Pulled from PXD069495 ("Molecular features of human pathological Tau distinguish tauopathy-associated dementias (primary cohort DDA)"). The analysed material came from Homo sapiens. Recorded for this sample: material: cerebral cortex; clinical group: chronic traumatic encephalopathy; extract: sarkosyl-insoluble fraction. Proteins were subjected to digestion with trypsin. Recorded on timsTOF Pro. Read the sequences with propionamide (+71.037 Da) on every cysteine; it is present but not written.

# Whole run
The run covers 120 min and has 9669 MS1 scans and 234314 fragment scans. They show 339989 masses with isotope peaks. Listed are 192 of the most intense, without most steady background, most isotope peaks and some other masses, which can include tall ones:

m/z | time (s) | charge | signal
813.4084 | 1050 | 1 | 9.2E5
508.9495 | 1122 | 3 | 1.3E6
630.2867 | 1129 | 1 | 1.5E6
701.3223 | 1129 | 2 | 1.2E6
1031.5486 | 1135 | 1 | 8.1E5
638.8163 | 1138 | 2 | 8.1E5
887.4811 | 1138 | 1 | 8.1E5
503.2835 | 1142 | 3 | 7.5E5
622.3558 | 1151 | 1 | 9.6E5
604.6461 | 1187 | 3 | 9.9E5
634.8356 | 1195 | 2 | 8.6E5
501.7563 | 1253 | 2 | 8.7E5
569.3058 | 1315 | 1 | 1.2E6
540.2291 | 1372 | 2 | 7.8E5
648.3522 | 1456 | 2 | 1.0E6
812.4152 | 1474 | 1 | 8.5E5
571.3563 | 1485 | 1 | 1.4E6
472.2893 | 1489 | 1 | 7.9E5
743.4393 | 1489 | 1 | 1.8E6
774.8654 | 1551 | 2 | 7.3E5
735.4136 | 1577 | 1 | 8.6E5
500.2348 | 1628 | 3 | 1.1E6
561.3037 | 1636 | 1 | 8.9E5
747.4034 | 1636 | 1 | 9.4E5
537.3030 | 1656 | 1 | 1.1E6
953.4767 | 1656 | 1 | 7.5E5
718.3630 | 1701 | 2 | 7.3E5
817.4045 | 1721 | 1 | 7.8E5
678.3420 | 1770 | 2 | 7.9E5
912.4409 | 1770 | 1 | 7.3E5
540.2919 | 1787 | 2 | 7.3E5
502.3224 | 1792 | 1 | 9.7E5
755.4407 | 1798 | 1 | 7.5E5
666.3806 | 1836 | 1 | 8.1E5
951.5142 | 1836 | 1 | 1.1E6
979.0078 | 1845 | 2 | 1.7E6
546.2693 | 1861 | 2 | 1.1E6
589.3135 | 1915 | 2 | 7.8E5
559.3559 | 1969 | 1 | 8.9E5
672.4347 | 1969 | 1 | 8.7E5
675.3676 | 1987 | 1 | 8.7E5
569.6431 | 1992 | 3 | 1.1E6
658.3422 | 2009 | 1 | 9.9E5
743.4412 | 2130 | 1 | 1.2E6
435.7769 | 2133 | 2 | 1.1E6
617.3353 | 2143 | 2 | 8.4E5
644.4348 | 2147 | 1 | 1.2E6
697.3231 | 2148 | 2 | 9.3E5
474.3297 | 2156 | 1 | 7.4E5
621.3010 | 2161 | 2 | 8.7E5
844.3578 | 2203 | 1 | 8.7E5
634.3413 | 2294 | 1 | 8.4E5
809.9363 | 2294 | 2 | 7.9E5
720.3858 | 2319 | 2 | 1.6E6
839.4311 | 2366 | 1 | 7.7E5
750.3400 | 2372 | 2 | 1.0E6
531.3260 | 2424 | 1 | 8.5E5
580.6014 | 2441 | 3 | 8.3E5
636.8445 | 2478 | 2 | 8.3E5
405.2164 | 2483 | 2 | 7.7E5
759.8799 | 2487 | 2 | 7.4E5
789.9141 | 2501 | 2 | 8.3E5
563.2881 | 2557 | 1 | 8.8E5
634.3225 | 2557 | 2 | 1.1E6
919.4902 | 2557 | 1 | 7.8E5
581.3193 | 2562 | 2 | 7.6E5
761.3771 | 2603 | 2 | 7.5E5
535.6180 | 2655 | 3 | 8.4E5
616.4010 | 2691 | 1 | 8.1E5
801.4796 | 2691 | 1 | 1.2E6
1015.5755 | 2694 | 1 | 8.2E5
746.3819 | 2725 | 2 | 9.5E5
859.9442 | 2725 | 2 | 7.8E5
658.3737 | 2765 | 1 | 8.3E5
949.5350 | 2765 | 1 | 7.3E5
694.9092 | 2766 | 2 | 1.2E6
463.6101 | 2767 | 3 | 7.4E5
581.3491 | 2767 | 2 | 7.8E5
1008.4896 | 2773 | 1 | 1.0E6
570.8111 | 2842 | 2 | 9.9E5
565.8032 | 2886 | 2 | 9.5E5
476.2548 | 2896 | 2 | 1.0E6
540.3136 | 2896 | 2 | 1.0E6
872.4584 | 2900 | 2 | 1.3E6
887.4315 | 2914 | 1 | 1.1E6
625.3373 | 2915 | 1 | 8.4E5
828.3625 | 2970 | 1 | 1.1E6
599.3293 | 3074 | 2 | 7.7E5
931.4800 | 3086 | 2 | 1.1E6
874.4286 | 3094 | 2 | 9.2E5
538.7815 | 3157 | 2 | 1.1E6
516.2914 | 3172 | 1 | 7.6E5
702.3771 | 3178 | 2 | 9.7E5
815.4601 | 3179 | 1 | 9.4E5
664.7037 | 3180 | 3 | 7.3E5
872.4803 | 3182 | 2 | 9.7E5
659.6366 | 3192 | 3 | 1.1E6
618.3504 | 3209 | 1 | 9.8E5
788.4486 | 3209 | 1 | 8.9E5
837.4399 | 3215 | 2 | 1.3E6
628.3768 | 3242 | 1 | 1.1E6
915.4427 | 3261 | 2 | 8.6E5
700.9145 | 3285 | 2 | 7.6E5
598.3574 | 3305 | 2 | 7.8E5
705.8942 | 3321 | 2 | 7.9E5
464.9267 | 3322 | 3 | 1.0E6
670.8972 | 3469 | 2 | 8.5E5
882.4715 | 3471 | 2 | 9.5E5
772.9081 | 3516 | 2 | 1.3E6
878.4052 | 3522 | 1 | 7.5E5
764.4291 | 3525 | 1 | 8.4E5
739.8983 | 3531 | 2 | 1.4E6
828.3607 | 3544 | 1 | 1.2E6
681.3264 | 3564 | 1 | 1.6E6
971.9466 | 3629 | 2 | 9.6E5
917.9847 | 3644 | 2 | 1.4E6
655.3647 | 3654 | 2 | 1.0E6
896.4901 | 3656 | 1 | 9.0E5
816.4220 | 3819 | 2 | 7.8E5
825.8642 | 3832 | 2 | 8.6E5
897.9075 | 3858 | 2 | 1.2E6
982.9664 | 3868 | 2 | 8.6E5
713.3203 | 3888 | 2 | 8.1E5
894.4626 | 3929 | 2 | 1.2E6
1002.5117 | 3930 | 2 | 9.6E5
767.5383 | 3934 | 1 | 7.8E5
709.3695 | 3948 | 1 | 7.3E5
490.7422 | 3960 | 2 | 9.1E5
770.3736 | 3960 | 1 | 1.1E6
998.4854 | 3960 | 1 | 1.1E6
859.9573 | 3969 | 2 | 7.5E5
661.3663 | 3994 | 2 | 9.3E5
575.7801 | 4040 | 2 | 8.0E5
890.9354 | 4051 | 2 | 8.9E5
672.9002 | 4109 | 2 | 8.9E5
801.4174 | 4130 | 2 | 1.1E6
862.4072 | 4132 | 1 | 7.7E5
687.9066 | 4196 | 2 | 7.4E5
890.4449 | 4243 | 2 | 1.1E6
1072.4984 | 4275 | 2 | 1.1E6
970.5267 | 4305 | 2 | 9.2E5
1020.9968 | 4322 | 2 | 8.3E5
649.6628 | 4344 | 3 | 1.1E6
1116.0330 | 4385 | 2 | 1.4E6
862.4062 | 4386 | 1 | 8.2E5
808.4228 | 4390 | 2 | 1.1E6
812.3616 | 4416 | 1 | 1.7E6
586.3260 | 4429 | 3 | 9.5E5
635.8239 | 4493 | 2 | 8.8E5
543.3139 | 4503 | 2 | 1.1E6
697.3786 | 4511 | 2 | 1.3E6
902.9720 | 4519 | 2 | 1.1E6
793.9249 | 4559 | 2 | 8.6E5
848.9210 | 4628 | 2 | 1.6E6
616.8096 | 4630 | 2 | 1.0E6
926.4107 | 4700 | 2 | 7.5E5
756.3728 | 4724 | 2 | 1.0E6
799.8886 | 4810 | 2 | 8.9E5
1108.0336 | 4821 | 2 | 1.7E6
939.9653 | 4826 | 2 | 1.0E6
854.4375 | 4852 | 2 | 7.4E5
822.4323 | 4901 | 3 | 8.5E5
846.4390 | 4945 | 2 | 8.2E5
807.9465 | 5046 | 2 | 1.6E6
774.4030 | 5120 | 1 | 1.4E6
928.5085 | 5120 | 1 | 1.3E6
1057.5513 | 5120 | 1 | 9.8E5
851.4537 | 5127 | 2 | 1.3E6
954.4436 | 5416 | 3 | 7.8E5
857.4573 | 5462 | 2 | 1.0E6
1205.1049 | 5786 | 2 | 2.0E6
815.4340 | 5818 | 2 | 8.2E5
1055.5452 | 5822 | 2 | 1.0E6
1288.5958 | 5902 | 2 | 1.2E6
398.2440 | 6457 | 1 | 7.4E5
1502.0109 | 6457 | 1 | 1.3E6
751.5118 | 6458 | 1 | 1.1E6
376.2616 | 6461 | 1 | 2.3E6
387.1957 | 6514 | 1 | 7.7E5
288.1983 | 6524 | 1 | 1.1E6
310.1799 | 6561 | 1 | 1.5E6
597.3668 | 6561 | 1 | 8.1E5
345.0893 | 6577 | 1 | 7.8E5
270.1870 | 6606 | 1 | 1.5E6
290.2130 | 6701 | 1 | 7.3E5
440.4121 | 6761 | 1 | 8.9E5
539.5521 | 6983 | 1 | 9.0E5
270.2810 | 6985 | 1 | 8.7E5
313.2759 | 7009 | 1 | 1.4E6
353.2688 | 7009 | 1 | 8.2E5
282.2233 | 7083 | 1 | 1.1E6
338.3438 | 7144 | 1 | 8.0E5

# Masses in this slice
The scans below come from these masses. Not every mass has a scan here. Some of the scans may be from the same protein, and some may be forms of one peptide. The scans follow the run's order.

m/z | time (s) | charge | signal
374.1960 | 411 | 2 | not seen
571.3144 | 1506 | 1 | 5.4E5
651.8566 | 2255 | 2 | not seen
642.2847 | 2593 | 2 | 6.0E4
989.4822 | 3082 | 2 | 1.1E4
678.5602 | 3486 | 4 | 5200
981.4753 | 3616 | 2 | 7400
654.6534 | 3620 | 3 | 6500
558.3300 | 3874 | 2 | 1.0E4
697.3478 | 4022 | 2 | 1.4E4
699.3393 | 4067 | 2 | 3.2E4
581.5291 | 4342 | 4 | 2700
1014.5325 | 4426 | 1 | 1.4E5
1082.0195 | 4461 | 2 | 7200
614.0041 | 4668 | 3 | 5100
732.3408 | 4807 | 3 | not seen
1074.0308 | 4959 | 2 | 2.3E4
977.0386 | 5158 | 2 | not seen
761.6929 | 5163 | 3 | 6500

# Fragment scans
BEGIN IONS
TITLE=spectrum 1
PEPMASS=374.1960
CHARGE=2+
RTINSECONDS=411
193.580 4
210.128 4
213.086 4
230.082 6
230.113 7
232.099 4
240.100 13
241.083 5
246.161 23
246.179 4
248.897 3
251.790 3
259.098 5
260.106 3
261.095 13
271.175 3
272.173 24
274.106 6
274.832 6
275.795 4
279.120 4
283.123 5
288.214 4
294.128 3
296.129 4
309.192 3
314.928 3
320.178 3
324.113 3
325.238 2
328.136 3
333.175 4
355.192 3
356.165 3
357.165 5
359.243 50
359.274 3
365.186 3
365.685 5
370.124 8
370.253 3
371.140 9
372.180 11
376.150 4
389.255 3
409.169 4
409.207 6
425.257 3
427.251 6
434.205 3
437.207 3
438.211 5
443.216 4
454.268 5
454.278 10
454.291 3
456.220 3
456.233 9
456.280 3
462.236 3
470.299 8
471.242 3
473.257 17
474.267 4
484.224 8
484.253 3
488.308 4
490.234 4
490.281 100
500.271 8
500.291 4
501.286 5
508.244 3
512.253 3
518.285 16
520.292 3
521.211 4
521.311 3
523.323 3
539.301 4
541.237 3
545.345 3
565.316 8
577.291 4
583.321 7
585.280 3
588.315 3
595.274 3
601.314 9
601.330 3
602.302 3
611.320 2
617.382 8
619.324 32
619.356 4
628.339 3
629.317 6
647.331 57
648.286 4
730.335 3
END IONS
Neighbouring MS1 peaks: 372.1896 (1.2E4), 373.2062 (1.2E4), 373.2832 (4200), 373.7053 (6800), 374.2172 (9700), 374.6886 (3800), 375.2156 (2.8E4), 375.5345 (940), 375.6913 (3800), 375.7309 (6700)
Call: unidentified

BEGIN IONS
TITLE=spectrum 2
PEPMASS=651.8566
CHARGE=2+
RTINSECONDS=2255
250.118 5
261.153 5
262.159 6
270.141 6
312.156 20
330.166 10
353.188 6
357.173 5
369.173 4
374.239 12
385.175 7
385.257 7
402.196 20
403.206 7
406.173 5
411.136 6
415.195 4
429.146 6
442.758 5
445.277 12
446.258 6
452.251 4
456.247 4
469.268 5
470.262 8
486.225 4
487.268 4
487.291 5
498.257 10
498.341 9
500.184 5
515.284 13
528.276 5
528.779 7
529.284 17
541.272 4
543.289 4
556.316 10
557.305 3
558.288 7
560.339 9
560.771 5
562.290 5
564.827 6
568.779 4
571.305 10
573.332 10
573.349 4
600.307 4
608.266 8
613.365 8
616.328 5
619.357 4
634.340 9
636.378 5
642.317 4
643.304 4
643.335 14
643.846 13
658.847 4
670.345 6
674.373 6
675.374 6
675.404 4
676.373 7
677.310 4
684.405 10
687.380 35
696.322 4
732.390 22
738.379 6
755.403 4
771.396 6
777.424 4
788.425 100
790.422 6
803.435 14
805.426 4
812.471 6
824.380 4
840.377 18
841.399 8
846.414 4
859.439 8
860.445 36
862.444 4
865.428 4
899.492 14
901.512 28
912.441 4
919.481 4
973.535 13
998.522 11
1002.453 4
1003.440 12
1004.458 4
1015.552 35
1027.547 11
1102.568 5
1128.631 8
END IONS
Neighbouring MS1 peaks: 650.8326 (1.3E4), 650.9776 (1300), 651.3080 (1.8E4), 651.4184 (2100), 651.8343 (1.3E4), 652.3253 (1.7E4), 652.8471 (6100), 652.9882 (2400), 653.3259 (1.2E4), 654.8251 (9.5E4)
Call: SSLNLTNQALNK (99%)
Fragment matches: 261.153: y2 | 270.141: b3-H2O | 374.239: y3 | 385.175: b4-NH3 | 402.196: b4 | 415.195: internal-TNQA | 445.277: y4 | 498.257: b5-NH3 | 515.284: b5 | 556.316: y5-NH3 | 564.827: y10++ | 573.332: y5 | 616.328: b6 | 643.335: precursor-NH3++ | 670.345: y6-NH3 | 687.380: y6 | 771.396: y7-NH3 | 788.425: y7 | 841.399: b8-NH3 | 901.512: y8 | 912.441: b9-NH3 | 998.522: y9-NH3 | 1015.552: y9 | 1128.631: y10

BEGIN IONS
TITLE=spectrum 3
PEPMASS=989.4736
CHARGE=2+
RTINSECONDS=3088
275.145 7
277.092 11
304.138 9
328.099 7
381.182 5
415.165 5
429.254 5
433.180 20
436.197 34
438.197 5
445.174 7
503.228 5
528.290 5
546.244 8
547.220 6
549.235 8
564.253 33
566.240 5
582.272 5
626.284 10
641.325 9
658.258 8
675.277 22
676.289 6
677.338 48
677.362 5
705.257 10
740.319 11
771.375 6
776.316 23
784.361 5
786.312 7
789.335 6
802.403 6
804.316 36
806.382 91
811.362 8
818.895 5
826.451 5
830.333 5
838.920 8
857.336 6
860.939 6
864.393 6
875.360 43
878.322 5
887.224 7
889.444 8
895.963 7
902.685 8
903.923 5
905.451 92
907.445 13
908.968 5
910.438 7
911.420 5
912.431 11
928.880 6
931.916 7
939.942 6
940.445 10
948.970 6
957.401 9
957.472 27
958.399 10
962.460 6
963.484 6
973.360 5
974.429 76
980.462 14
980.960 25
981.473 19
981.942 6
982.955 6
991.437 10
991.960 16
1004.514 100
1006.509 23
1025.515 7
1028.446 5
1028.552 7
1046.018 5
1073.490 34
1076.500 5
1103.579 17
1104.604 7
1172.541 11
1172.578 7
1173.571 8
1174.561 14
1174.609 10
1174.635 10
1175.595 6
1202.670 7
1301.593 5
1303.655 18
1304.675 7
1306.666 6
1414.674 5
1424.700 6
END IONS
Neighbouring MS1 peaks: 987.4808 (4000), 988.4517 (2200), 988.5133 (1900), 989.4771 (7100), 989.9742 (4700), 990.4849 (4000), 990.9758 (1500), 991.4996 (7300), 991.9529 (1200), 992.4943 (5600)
Call: VGM(+15.99)EGGQEAVVVELQCSR (99%)
Fragment matches: 304.138: b3 | 415.165: b4-H2O | 433.180: b4 | 436.197: y3 | 503.228: internal-LQCS | 546.244: y4-H2O | 547.220: b6 | 564.253: y4 | 658.258: b7-NH3 | 675.277: b7 | 677.338: y5 | 740.319: b8-CH4SO | 786.312: b8-H2O | 804.316: b8 | 806.382: y6 | 811.362: b9-CH4SO | 857.336: b9-H2O | 875.360: b9 | 905.451: y7 | 911.420: y16++ | 939.942: y17++ | 940.445: y17++ isotope | 957.401: b10-NH3 | 957.472: precursor-CH4SO++ | 958.399: b10-NH3 isotope | 974.429: b10 | 980.462: precursor-H2O++ | 980.960: precursor-NH3++ | 1004.514: y8 | 1073.490: b11 | 1103.579: y9 | 1172.578: b12 | 1173.571: b12 isotope | 1174.635: y10 | 1301.593: b13 | 1303.655: y11 | 1414.674: b14

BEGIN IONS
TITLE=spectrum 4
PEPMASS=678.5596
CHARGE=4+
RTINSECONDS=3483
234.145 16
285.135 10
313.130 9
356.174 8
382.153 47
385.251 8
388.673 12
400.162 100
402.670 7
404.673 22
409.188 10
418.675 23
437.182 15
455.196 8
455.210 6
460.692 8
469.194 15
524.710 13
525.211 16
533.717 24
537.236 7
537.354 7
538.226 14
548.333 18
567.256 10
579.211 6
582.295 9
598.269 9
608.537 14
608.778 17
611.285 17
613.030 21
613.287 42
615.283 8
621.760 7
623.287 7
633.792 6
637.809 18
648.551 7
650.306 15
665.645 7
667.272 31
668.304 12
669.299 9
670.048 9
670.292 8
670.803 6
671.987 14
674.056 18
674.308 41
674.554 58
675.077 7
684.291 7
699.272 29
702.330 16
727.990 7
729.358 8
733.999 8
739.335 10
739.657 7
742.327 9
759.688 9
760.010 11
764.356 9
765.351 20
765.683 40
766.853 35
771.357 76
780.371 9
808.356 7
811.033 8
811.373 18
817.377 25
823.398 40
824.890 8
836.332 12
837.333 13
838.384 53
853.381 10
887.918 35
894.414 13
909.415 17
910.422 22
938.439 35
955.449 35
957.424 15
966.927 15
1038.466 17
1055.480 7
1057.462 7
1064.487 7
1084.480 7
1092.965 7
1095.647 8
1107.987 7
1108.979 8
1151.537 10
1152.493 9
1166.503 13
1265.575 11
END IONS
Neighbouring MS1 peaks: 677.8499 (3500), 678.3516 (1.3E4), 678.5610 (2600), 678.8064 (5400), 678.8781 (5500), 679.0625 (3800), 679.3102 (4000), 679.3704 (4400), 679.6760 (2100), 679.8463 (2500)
Call: DFHPSDHTELEEYRPEFSNFSK (99%)
Fragment matches: 234.145: y2 | 285.135: internal-FH | 313.130: b8+++ | 356.174: y6-H2O++ | 382.153: b3-H2O | 400.162: b3 | 418.675: b7++ | 469.194: b8++ | 524.710: b9-H2O++ | 525.211: b9-H2O++ isotope | 533.717: b9++ | 538.226: internal-PSDHT | 582.295: y5 | 613.030: y20++++ | 637.809: y10++ | 667.272: internal-PSDHTE | 674.056: precursor-H2O++++ | 674.308: precursor-NH3++++ | 674.554: precursor-NH3++++ isotope | 699.272: b6 | 702.330: y11++ | 729.358: y6 | 739.657: b18+++ | 766.853: y12++ | 771.357: y19+++ | 823.398: y13++ | 836.332: b7 | 887.918: y14++ | 938.439: y15++ | 955.449: y8 | 1055.480: y17-H2O++ | 1064.487: y17++ | 1107.987: y18++ | 1108.979: b18++

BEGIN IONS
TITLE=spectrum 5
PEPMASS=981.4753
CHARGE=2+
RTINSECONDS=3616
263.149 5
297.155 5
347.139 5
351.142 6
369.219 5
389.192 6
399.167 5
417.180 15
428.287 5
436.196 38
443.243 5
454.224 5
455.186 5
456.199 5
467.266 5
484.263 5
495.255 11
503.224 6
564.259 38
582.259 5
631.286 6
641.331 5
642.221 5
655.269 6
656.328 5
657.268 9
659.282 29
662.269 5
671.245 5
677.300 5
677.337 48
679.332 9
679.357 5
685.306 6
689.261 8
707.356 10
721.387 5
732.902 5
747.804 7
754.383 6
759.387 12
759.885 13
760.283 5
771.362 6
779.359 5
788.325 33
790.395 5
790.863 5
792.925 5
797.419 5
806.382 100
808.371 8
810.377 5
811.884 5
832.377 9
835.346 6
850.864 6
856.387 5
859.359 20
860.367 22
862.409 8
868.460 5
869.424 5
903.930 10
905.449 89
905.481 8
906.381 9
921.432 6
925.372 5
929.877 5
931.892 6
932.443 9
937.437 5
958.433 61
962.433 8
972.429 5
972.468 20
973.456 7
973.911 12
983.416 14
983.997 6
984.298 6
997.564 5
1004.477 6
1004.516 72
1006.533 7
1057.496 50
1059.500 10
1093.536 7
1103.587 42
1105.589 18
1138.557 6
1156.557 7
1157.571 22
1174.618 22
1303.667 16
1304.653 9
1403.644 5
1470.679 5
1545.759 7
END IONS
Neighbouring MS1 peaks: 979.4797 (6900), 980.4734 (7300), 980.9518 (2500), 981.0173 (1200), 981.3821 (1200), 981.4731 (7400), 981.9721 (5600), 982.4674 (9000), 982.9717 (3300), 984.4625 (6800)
Relative to scan 3, the neutral mass is about 16.00 Da lighter. The peaks in common include that scan's y4, y5, y6, y7, y8, y9, y10 and y11. Shifted by that mass: scan 3's b4 to 417.180, b7 to 659.282, b8 to 788.325, b9 to 859.359, b10 to 958.433.
Call: VGMEGGQEAVVVELQCSR (99%)
Fragment matches: 399.167: b4-H2O | 417.180: b4 | 436.196: y3 | 503.224: internal-LQCS | 564.259: y4 | 631.286: a7 | 659.282: b7 | 677.337: y5 | 707.356: y12-H2O++ | 788.325: b8 | 806.382: y6 | 859.359: b9 | 905.449: y7 | 958.433: b10 | 972.468: precursor-H2O++ | 1004.516: y8 | 1057.496: b11 | 1103.587: y9 | 1138.557: b12-H2O | 1156.557: b12 | 1174.618: y10 | 1303.667: y11 | 1545.759: y14

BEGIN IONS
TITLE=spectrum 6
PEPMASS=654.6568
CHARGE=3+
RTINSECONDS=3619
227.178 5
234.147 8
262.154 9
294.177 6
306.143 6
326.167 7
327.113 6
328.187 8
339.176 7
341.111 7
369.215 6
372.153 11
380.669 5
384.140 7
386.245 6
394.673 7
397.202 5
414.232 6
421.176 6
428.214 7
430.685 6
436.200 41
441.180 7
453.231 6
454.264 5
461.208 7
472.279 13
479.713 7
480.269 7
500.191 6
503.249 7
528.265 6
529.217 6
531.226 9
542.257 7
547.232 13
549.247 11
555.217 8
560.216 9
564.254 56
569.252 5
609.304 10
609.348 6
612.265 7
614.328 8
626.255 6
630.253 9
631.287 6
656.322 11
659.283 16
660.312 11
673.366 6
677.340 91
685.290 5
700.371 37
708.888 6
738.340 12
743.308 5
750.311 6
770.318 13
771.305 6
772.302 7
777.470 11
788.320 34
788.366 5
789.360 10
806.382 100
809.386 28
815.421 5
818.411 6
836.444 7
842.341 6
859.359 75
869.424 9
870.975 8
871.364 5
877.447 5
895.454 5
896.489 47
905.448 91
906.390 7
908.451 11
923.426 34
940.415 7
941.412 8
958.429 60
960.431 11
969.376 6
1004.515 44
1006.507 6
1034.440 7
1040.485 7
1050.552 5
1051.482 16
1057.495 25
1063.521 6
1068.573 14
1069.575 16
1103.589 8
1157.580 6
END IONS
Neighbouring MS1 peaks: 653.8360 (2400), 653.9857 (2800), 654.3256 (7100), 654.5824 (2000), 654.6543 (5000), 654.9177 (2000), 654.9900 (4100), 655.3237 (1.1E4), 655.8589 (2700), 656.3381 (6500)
Same neutral mass as scan 5, in a different charge state and at about the same time. Shared peaks include scan 5's b11, y3, y4, y5, y6, y7, y8 and y9.
Call: VGMEGGQEAVVVELQCSR (99%)
Fragment matches: 262.154: y2 | 328.187: internal-VVE | 339.176: y5++ | 372.153: internal-EGGQ | 428.214: internal-QEAV | 436.200: y3 | 453.231: y7++ | 531.226: b6 | 547.232: y4-NH3 | 564.254: y4 | 631.287: a7 | 659.283: b7 | 660.312: y5-NH3 | 677.340: y5 | 770.318: b8-H2O | 771.305: b8-NH3 | 788.320: b8 | 788.366: y6-H2O | 789.360: y6-NH3 | 806.382: y6 | 842.341: b9-NH3 | 859.359: b9 | 905.448: y7 | 923.426: y17-NH3++ | 940.415: b10-H2O | 941.412: b10-NH3 | 958.429: b10 | 1004.515: y8 | 1040.485: b11-NH3 | 1057.495: b11 | 1103.589: y9 | 1157.580: y10-NH3
Looks chimeric with: LQTAPVPMPDLK (2+, m/z 655.36): 414.232: b4 | 472.279: y4 | 700.371: y6 | 896.489: y8 | 1068.573: y10

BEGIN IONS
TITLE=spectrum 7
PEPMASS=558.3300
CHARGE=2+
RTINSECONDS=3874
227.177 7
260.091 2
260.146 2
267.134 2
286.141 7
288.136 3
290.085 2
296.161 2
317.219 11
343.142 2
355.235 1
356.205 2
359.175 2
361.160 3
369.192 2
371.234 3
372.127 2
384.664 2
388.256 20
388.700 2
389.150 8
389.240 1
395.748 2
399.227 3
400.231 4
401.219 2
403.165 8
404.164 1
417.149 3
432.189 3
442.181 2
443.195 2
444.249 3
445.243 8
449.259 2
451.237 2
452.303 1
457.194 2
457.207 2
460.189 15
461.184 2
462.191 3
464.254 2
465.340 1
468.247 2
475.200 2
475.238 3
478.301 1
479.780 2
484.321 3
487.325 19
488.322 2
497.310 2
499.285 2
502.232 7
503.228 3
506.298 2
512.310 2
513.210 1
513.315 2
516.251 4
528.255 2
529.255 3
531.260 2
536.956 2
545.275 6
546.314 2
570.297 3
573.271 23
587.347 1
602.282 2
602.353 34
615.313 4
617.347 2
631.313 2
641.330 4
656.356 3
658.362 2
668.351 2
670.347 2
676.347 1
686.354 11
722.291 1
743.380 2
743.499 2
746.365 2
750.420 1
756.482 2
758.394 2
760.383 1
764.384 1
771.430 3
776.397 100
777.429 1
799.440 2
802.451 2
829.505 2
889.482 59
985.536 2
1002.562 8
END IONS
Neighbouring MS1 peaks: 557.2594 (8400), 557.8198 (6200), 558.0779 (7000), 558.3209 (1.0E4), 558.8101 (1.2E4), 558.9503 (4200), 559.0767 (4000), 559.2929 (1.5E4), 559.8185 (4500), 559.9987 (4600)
Call: LLICDVALGK (99%)
Fragment matches: 227.177: b2 | 286.141: internal-DVA | 288.136: internal-IC | 317.219: y3 | 371.234: y4-NH3 | 388.256: y4 | 388.700: y7++ | 389.150: internal-CDV | 399.227: internal-DVAL | 401.219: internal-LIC | 403.165: internal-ICD | 445.243: y8++ | 460.189: internal-CDVA | 487.325: y5 | 502.232: internal-ICDV | 516.251: internal-LICD | 602.353: y6 | 758.394: y7-H2O | 776.397: y7 | 799.440: b7 | 889.482: y8 | 985.536: y9-NH3 | 1002.562: y9

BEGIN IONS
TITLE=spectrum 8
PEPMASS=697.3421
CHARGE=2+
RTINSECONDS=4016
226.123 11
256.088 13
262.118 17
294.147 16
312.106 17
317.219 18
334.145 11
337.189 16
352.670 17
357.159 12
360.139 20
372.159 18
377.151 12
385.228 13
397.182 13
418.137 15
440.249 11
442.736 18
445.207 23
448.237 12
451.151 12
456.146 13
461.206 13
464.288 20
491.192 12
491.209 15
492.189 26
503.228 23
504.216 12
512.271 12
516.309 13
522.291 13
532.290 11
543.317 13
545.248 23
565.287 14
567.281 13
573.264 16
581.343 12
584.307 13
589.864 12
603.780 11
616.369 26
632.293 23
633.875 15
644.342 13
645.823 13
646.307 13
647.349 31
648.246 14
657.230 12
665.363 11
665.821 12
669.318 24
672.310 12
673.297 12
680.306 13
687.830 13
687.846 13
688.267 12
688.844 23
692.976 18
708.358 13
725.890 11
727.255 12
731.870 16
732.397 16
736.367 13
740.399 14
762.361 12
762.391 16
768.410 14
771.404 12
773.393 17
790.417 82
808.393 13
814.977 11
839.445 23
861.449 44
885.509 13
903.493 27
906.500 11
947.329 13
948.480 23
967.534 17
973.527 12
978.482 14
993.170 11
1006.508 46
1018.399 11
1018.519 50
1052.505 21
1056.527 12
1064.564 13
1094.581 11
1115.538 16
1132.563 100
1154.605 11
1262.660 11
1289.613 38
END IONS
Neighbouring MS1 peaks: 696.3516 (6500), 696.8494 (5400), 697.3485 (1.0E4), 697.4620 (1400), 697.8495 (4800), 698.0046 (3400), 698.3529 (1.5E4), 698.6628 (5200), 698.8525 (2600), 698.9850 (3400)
Call: NFNDLCENLLK (99%)
Fragment matches: 262.118: b2 | 491.192: b4 | 616.369: y5 | 773.393: y6-NH3 | 790.417: y6 | 903.493: y7 | 1018.519: y8 | 1115.538: y9-NH3 | 1132.563: y9

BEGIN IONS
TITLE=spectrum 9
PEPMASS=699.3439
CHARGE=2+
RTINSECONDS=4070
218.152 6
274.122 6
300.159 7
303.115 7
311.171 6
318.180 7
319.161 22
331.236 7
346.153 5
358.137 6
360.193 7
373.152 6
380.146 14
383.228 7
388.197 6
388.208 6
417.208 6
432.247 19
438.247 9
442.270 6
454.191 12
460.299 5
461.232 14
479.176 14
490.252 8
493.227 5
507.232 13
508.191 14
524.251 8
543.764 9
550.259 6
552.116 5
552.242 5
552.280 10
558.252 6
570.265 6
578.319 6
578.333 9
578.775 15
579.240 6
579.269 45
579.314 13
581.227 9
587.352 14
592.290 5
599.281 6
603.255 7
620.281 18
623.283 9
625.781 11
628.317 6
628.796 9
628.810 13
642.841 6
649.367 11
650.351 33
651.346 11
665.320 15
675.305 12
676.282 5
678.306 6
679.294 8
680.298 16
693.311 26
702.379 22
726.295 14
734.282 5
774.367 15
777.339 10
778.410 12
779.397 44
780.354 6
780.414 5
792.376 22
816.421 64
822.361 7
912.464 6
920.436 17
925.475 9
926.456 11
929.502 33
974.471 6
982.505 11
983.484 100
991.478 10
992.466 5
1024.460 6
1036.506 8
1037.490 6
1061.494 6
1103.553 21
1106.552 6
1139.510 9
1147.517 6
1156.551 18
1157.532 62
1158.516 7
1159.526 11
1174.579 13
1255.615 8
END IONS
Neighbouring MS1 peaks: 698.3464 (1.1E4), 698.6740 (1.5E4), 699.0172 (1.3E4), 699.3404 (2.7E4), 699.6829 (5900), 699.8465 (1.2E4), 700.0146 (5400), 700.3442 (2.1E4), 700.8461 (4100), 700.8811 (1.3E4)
Call: AAVCGFEAFINGK (90%)
Fragment matches: 318.180: y3 | 570.265: y10-NH3++ | 578.333: y5 | 578.775: y10++ | 592.290: a6 | 620.281: b6 | 628.317: y11++ | 649.367: y6 | 778.410: y7 | 925.475: y8 | 982.505: y9 | 1139.510: y10-NH3 | 1156.551: y10 | 1255.615: y11
Looks chimeric with: LTYDEAVQACLNDGAQIAK (3+, m/z 698.68): 218.152: y2 | 331.236: y3 | 493.227: b4 | 587.352: y6 | 693.311: b6 | 702.379: y7 | 792.376: b7 | 816.421: y8 | 920.436: b8 | 929.502: y9 | 991.478: b9 | 1103.553: y10

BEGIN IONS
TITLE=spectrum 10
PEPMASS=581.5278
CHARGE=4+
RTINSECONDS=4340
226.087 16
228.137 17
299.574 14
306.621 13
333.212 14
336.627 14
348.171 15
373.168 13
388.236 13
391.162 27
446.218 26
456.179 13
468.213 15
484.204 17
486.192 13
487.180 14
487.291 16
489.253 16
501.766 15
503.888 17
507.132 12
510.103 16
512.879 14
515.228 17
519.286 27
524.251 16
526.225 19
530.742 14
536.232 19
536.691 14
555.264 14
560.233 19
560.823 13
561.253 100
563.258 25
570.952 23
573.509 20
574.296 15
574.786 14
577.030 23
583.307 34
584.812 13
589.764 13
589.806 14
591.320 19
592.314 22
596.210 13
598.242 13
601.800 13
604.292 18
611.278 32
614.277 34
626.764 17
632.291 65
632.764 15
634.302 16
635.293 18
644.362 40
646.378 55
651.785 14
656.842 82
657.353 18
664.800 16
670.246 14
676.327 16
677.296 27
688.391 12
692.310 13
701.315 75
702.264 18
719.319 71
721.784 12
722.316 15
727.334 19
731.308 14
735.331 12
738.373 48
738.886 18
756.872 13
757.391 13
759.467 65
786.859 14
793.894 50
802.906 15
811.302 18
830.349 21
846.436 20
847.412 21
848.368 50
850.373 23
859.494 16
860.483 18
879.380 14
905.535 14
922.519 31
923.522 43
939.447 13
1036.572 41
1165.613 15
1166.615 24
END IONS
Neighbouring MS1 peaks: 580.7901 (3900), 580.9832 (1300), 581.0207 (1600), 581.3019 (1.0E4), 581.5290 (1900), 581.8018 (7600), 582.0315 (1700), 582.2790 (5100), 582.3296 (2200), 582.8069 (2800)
Call: KTSEDASEYFENYIEELKK (99%)
Fragment matches: 391.162: internal-FEN | 446.218: b4 | 561.253: b5 | 574.296: y9-H2O++ | 574.786: y9-NH3++ | 577.030: precursor-H2O++++ | 583.307: y9++ | 604.292: a6 | 614.277: b6-H2O | 632.291: b6 | 646.378: y5 | 656.842: y10++ | 701.315: b7-H2O | 719.319: b7 | 738.373: y11++ | 759.467: y6 | 793.894: y12-H2O++ | 802.906: y12++ | 830.349: b8-H2O | 848.368: b8 | 922.519: y7 | 939.447: y15++ | 1036.572: y8 | 1165.613: y9

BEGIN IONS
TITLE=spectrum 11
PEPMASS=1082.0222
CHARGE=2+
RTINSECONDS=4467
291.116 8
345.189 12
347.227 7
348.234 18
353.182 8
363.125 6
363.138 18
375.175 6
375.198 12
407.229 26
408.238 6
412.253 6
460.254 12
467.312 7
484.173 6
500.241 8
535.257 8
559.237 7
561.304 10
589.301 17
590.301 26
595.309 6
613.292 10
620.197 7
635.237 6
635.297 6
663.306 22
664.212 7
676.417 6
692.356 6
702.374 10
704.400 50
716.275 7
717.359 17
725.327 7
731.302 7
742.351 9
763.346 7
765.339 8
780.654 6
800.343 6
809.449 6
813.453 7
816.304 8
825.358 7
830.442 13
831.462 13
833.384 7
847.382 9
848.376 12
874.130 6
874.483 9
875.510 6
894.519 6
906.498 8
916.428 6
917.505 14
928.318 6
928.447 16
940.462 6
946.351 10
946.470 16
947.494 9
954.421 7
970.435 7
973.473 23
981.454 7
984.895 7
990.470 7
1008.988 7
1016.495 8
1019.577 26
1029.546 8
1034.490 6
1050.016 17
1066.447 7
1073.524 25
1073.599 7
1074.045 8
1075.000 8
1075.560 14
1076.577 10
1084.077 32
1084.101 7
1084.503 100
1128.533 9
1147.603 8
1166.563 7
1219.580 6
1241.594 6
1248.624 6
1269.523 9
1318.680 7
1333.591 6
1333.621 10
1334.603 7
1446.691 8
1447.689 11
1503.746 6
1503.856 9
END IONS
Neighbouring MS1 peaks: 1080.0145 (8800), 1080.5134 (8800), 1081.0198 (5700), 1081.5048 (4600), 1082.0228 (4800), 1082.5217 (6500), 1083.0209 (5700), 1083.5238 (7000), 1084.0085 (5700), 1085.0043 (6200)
Call: TNM(+15.99)LLQLDGSTPICEDIGR (90%)
Fragment matches: 363.138: b3 | 460.254: y4 | 561.304: a5 | 589.301: b5 | 717.359: b6 | 763.346: y6 | 830.442: b7 | 928.447: b8-NH3 | 973.473: y8 | 1073.524: precursor-NH3++ | 1333.591: y12 | 1334.603: y12 isotope | 1446.691: y13 | 1447.689: y13 isotope

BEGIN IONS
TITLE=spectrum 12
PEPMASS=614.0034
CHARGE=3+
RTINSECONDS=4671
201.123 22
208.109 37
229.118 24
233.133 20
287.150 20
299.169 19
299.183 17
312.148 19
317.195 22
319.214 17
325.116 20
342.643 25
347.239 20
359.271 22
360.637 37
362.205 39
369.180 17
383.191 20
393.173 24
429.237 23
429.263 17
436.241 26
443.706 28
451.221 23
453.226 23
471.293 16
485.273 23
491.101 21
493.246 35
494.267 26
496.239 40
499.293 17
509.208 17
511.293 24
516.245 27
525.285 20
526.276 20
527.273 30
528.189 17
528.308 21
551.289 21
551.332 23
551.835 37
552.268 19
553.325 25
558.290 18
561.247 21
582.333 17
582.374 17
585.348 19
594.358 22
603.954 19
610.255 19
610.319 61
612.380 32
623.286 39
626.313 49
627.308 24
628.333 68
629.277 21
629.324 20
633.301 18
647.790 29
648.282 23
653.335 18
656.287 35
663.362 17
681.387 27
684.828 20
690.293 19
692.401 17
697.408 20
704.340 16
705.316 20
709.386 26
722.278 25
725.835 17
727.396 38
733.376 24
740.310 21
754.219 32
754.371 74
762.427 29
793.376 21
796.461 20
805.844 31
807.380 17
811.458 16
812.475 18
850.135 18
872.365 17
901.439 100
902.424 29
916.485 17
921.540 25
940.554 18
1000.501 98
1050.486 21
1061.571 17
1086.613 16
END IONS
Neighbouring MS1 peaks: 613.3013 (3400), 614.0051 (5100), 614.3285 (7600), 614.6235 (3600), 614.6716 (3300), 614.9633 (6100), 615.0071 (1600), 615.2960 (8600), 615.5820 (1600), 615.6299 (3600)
Call: IDTVAQVIVFQTYTNK (99%)
Fragment matches: 201.123: a2 | 229.118: b2 | 299.169: internal-VAQ | 362.205: y3 | 369.180: y6-NH3++ | 393.173: internal-QTY | 429.237: b4 | 451.221: y7++ | 610.319: b6-H2O | 626.313: y5 | 628.333: b6 | 709.386: b7-H2O | 727.396: b7 | 754.371: y6 | 901.439: y7 | 921.540: b9-H2O | 1000.501: y8 | 1086.613: b10

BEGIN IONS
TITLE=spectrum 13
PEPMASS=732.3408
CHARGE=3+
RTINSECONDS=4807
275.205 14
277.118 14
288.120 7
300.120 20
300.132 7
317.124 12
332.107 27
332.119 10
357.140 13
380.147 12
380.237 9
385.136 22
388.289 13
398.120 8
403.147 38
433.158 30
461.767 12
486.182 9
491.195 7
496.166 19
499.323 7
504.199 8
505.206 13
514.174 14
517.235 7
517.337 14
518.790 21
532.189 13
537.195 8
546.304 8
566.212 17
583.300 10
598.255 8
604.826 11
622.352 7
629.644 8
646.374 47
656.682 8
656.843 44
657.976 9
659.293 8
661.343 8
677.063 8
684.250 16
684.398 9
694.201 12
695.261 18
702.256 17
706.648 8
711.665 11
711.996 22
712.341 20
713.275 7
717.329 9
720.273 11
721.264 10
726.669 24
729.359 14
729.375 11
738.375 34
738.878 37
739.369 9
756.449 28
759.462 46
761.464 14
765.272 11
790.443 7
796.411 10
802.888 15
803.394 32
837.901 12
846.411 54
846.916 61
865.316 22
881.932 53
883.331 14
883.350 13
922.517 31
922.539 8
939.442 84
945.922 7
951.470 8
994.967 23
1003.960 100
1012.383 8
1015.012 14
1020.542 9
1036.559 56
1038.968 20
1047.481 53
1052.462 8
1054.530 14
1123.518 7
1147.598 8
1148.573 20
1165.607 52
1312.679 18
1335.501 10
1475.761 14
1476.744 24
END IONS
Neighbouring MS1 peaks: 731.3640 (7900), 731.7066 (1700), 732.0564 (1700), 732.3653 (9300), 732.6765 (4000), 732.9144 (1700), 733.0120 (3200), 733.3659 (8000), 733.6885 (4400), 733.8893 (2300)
Relative to scan 10, the neutral mass is about 128.08 Da lighter. The peaks in common include that scan's y7, y8, y9, y9++, y10++, y11++, y12++ and y15++. Shifted by that mass: scan 10's b6 to 504.199 (b5 here), b8 to 720.273 (b7 here).
Call: TSEDASEYFENYIEELKK (99%)
Fragment matches: 275.205: y2 | 277.118: internal-FE | 288.120: internal-ASE | 300.120: b3-H2O | 332.107: internal-SED | 380.147: internal-SEY | 380.237: y6++ | 388.289: y3 | 403.147: internal-SEDA | 433.158: b4 | 461.767: y7++ | 486.182: b5-H2O | 499.323: y4-H2O | 504.199: b5 | 517.337: y4 | 518.790: y8++ | 583.300: y9++ | 646.374: y5 | 656.843: y10++ | 702.256: b7-H2O | 720.273: b7 | 726.669: precursor-NH3+++ | 729.375: y11-H2O++ | 738.375: y11++ | 738.878: y11++ isotope | 759.462: y6 | 802.888: y12++ | 837.901: y13-NH3++ | 846.411: y13++ | 846.916: y13++ isotope | 865.316: b8-H2O | 881.932: y14++ | 883.331: b8 | 922.517: y7 | 939.442: y15++ | 994.967: y16-H2O++ | 1003.960: y16++ | 1012.383: b9-H2O | 1036.559: y8 | 1038.968: y17-NH3++ | 1047.481: y17++ | 1147.598: y9-H2O | 1148.573: y9-NH3 | 1165.607: y9 | 1312.679: y10 | 1475.761: y11

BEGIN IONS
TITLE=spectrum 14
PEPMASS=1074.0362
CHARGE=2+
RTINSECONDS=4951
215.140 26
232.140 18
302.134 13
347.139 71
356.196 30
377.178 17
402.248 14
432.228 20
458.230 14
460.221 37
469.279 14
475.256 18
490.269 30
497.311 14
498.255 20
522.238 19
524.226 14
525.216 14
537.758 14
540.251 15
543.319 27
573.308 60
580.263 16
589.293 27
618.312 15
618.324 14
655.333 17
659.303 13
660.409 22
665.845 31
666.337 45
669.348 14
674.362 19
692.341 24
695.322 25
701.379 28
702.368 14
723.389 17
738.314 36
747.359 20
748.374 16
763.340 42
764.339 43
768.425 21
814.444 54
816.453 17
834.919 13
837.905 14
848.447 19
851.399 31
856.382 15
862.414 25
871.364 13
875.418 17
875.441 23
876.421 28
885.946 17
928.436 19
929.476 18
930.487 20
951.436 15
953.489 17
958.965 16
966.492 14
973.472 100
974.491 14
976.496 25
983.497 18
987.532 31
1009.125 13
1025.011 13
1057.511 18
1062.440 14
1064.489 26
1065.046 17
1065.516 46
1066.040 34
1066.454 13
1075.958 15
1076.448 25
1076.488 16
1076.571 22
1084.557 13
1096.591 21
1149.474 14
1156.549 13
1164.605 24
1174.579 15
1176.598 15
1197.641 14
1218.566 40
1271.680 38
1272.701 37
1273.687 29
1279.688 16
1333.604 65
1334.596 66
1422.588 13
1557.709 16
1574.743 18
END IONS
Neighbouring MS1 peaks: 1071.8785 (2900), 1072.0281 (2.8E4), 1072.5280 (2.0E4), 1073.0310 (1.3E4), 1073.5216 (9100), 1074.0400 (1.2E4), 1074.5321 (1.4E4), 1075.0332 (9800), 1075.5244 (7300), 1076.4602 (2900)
Against scan 11, the neutral mass is about 15.97 Da lighter. Recurring here: that scan's y6, y8 and y12.
Call: TNMLLQLDGSTPICEDIGR (99%)
Fragment matches: 232.140: y2 | 347.139: b3 | 432.228: a4 | 460.221: b4 | 537.758: y9++ | 573.308: b5 | 589.293: y5 | 763.340: y6 | 814.444: b7 | 876.421: y7 | 929.476: b8 | 930.487: b8 isotope | 966.492: y17++ | 973.472: y8 | 1057.511: y9-NH3 | 1065.516: precursor-NH3++ | 1156.549: b11-H2O | 1174.579: b11 | 1218.566: y11 | 1333.604: y12 | 1334.596: y12 isotope | 1557.709: y14-NH3 | 1574.743: y14
Looks chimeric with: LQNLDALTNLTVLSM(+15.99)QSNR (2+, m/z 1074.06): 469.279: b4 | 738.314: y6 | 768.425: b7 | 851.399: y7 | 1096.591: b10 | 1164.605: y10 | 1197.641: b11

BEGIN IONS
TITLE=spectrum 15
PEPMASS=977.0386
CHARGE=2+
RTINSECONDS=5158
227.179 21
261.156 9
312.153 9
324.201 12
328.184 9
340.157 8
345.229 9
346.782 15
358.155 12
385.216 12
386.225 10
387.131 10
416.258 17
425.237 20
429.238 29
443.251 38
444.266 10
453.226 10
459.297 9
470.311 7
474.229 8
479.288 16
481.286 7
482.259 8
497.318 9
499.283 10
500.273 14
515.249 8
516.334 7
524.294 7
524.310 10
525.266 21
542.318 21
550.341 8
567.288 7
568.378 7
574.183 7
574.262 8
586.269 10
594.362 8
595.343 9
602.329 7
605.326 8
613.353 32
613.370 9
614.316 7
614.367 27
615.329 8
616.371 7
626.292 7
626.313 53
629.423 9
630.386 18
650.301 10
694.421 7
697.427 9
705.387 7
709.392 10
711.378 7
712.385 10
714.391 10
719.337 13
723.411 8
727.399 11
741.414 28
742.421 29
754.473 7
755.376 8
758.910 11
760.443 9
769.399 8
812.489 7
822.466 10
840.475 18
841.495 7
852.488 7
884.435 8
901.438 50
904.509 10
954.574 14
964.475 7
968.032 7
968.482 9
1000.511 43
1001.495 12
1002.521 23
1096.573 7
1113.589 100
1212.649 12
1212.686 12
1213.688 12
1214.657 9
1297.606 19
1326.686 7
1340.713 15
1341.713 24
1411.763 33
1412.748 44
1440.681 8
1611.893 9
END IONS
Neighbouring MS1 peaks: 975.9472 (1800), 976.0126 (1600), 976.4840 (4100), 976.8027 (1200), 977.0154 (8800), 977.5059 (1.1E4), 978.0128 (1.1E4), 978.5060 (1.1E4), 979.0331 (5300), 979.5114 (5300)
Against scan 12, the neutral mass is about 113.07 Da heavier. Recurring here: scan 12's y5, y7 and y8. Moved by the same mass: scan 12's b4 to 542.318 (b5 here), b6 to 741.414 (b7 here), b7 to 840.475 (b8 here).
Call: IIDTVAQVIVFQTYTNK (99%)
Fragment matches: 227.179: b2 | 261.156: y2 | 425.237: b4-H2O | 443.251: b4 | 459.297: internal-VIVF | 524.310: b5-H2O | 525.266: y4 | 542.318: b5 | 595.343: b6-H2O | 613.353: b6 | 626.313: y5 | 723.411: b7-H2O | 741.414: b7 | 812.489: a8 | 822.466: b8-H2O | 840.475: b8 | 901.438: y7 | 968.032: precursor-H2O++ | 1000.511: y8 | 1096.573: y9-NH3 | 1113.589: y9 | 1212.649: y10 | 1340.713: y11 | 1341.713: y11 isotope | 1411.763: y12 | 1611.893: y14

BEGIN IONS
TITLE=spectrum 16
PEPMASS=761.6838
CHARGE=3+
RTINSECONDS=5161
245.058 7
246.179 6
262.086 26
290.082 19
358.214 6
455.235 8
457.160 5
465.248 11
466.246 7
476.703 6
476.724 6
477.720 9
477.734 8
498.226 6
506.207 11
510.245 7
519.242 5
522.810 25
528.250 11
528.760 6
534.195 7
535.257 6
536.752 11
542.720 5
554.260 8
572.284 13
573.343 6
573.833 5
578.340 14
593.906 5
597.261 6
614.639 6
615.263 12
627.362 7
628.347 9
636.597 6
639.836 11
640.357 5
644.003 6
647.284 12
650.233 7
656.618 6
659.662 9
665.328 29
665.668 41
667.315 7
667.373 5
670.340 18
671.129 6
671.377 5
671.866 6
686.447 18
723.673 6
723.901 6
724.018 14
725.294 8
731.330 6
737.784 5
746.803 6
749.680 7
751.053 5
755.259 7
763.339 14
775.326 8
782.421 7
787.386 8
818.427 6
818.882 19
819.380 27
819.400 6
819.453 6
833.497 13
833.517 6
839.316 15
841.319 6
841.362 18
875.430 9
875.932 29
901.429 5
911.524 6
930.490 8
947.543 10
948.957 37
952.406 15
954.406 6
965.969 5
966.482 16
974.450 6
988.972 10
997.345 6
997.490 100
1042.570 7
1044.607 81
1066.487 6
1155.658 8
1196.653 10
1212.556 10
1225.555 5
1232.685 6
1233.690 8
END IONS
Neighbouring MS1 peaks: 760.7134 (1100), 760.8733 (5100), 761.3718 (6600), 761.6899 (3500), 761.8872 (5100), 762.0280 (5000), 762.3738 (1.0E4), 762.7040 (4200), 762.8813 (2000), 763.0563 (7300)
Call: DCPFLISSHFLLDDGM(+15.99)ETR (90%)
Fragment matches: 262.086: a2 | 290.082: b2 | 358.214: internal-PFL | 476.703: y8++ | 506.207: a4 | 534.195: b4 | 647.284: b5 | 665.328: y17+++ | 665.668: y17+++ isotope | 818.882: y14++ | 819.380: y14++ isotope | 839.316: y7 | 875.430: y15++ | 948.957: y16++ | 952.406: y8 | 988.972: y17-NH3++ | 997.490: y17++ | 1212.556: y10

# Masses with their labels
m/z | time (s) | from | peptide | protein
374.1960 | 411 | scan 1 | unknown | -
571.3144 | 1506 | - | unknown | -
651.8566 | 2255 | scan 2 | SSLNLTNQALNK | C2CD5
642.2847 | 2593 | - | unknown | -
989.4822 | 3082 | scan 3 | VGM(+15.99)EGGQEAVVVELQCSR | PARP4
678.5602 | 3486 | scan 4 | DFHPSDHTELEEYRPEFSNFSK | PARP4
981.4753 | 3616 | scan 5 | VGMEGGQEAVVVELQCSR | PARP4
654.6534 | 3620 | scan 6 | VGMEGGQEAVVVELQCSR | PARP4
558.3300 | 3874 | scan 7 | LLICDVALGK | PARP4
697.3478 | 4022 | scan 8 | NFNDLCENLLK | C2CD5
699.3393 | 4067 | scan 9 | AAVCGFEAFINGK | PARP4
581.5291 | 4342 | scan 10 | KTSEDASEYFENYIEELKK | PARP4
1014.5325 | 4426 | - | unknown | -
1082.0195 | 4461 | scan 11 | TNM(+15.99)LLQLDGSTPICEDIGR | PMPCB
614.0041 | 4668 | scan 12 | IDTVAQVIVFQTYTNK | PARP4
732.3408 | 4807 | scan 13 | TSEDASEYFENYIEELKK | PARP4
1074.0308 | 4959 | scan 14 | TNMLLQLDGSTPICEDIGR | PMPCB
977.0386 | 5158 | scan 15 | IIDTVAQVIVFQTYTNK | PARP4
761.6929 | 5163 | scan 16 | DCPFLISSHFLLDDGM(+15.99)ETR | PARP4

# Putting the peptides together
- Scans 2 and 8: 2 peptides of C2 domain-containing protein 5 (C2CD5, Q86YS7). These scans cover residues 734-756 of its 1000 residues.
- Scans 3, 4, 5, 6, 7, 9, 10, 12, 13, 15 and 16: 9 peptides of Protein mono-ADP-ribosyltransferase PARP4 (PARP4, Q9UKK3). These scans cover residues 160-177, 181-199, 206-224, 500-509, 573-594, 632-648 and 665-677 of its 1724 residues.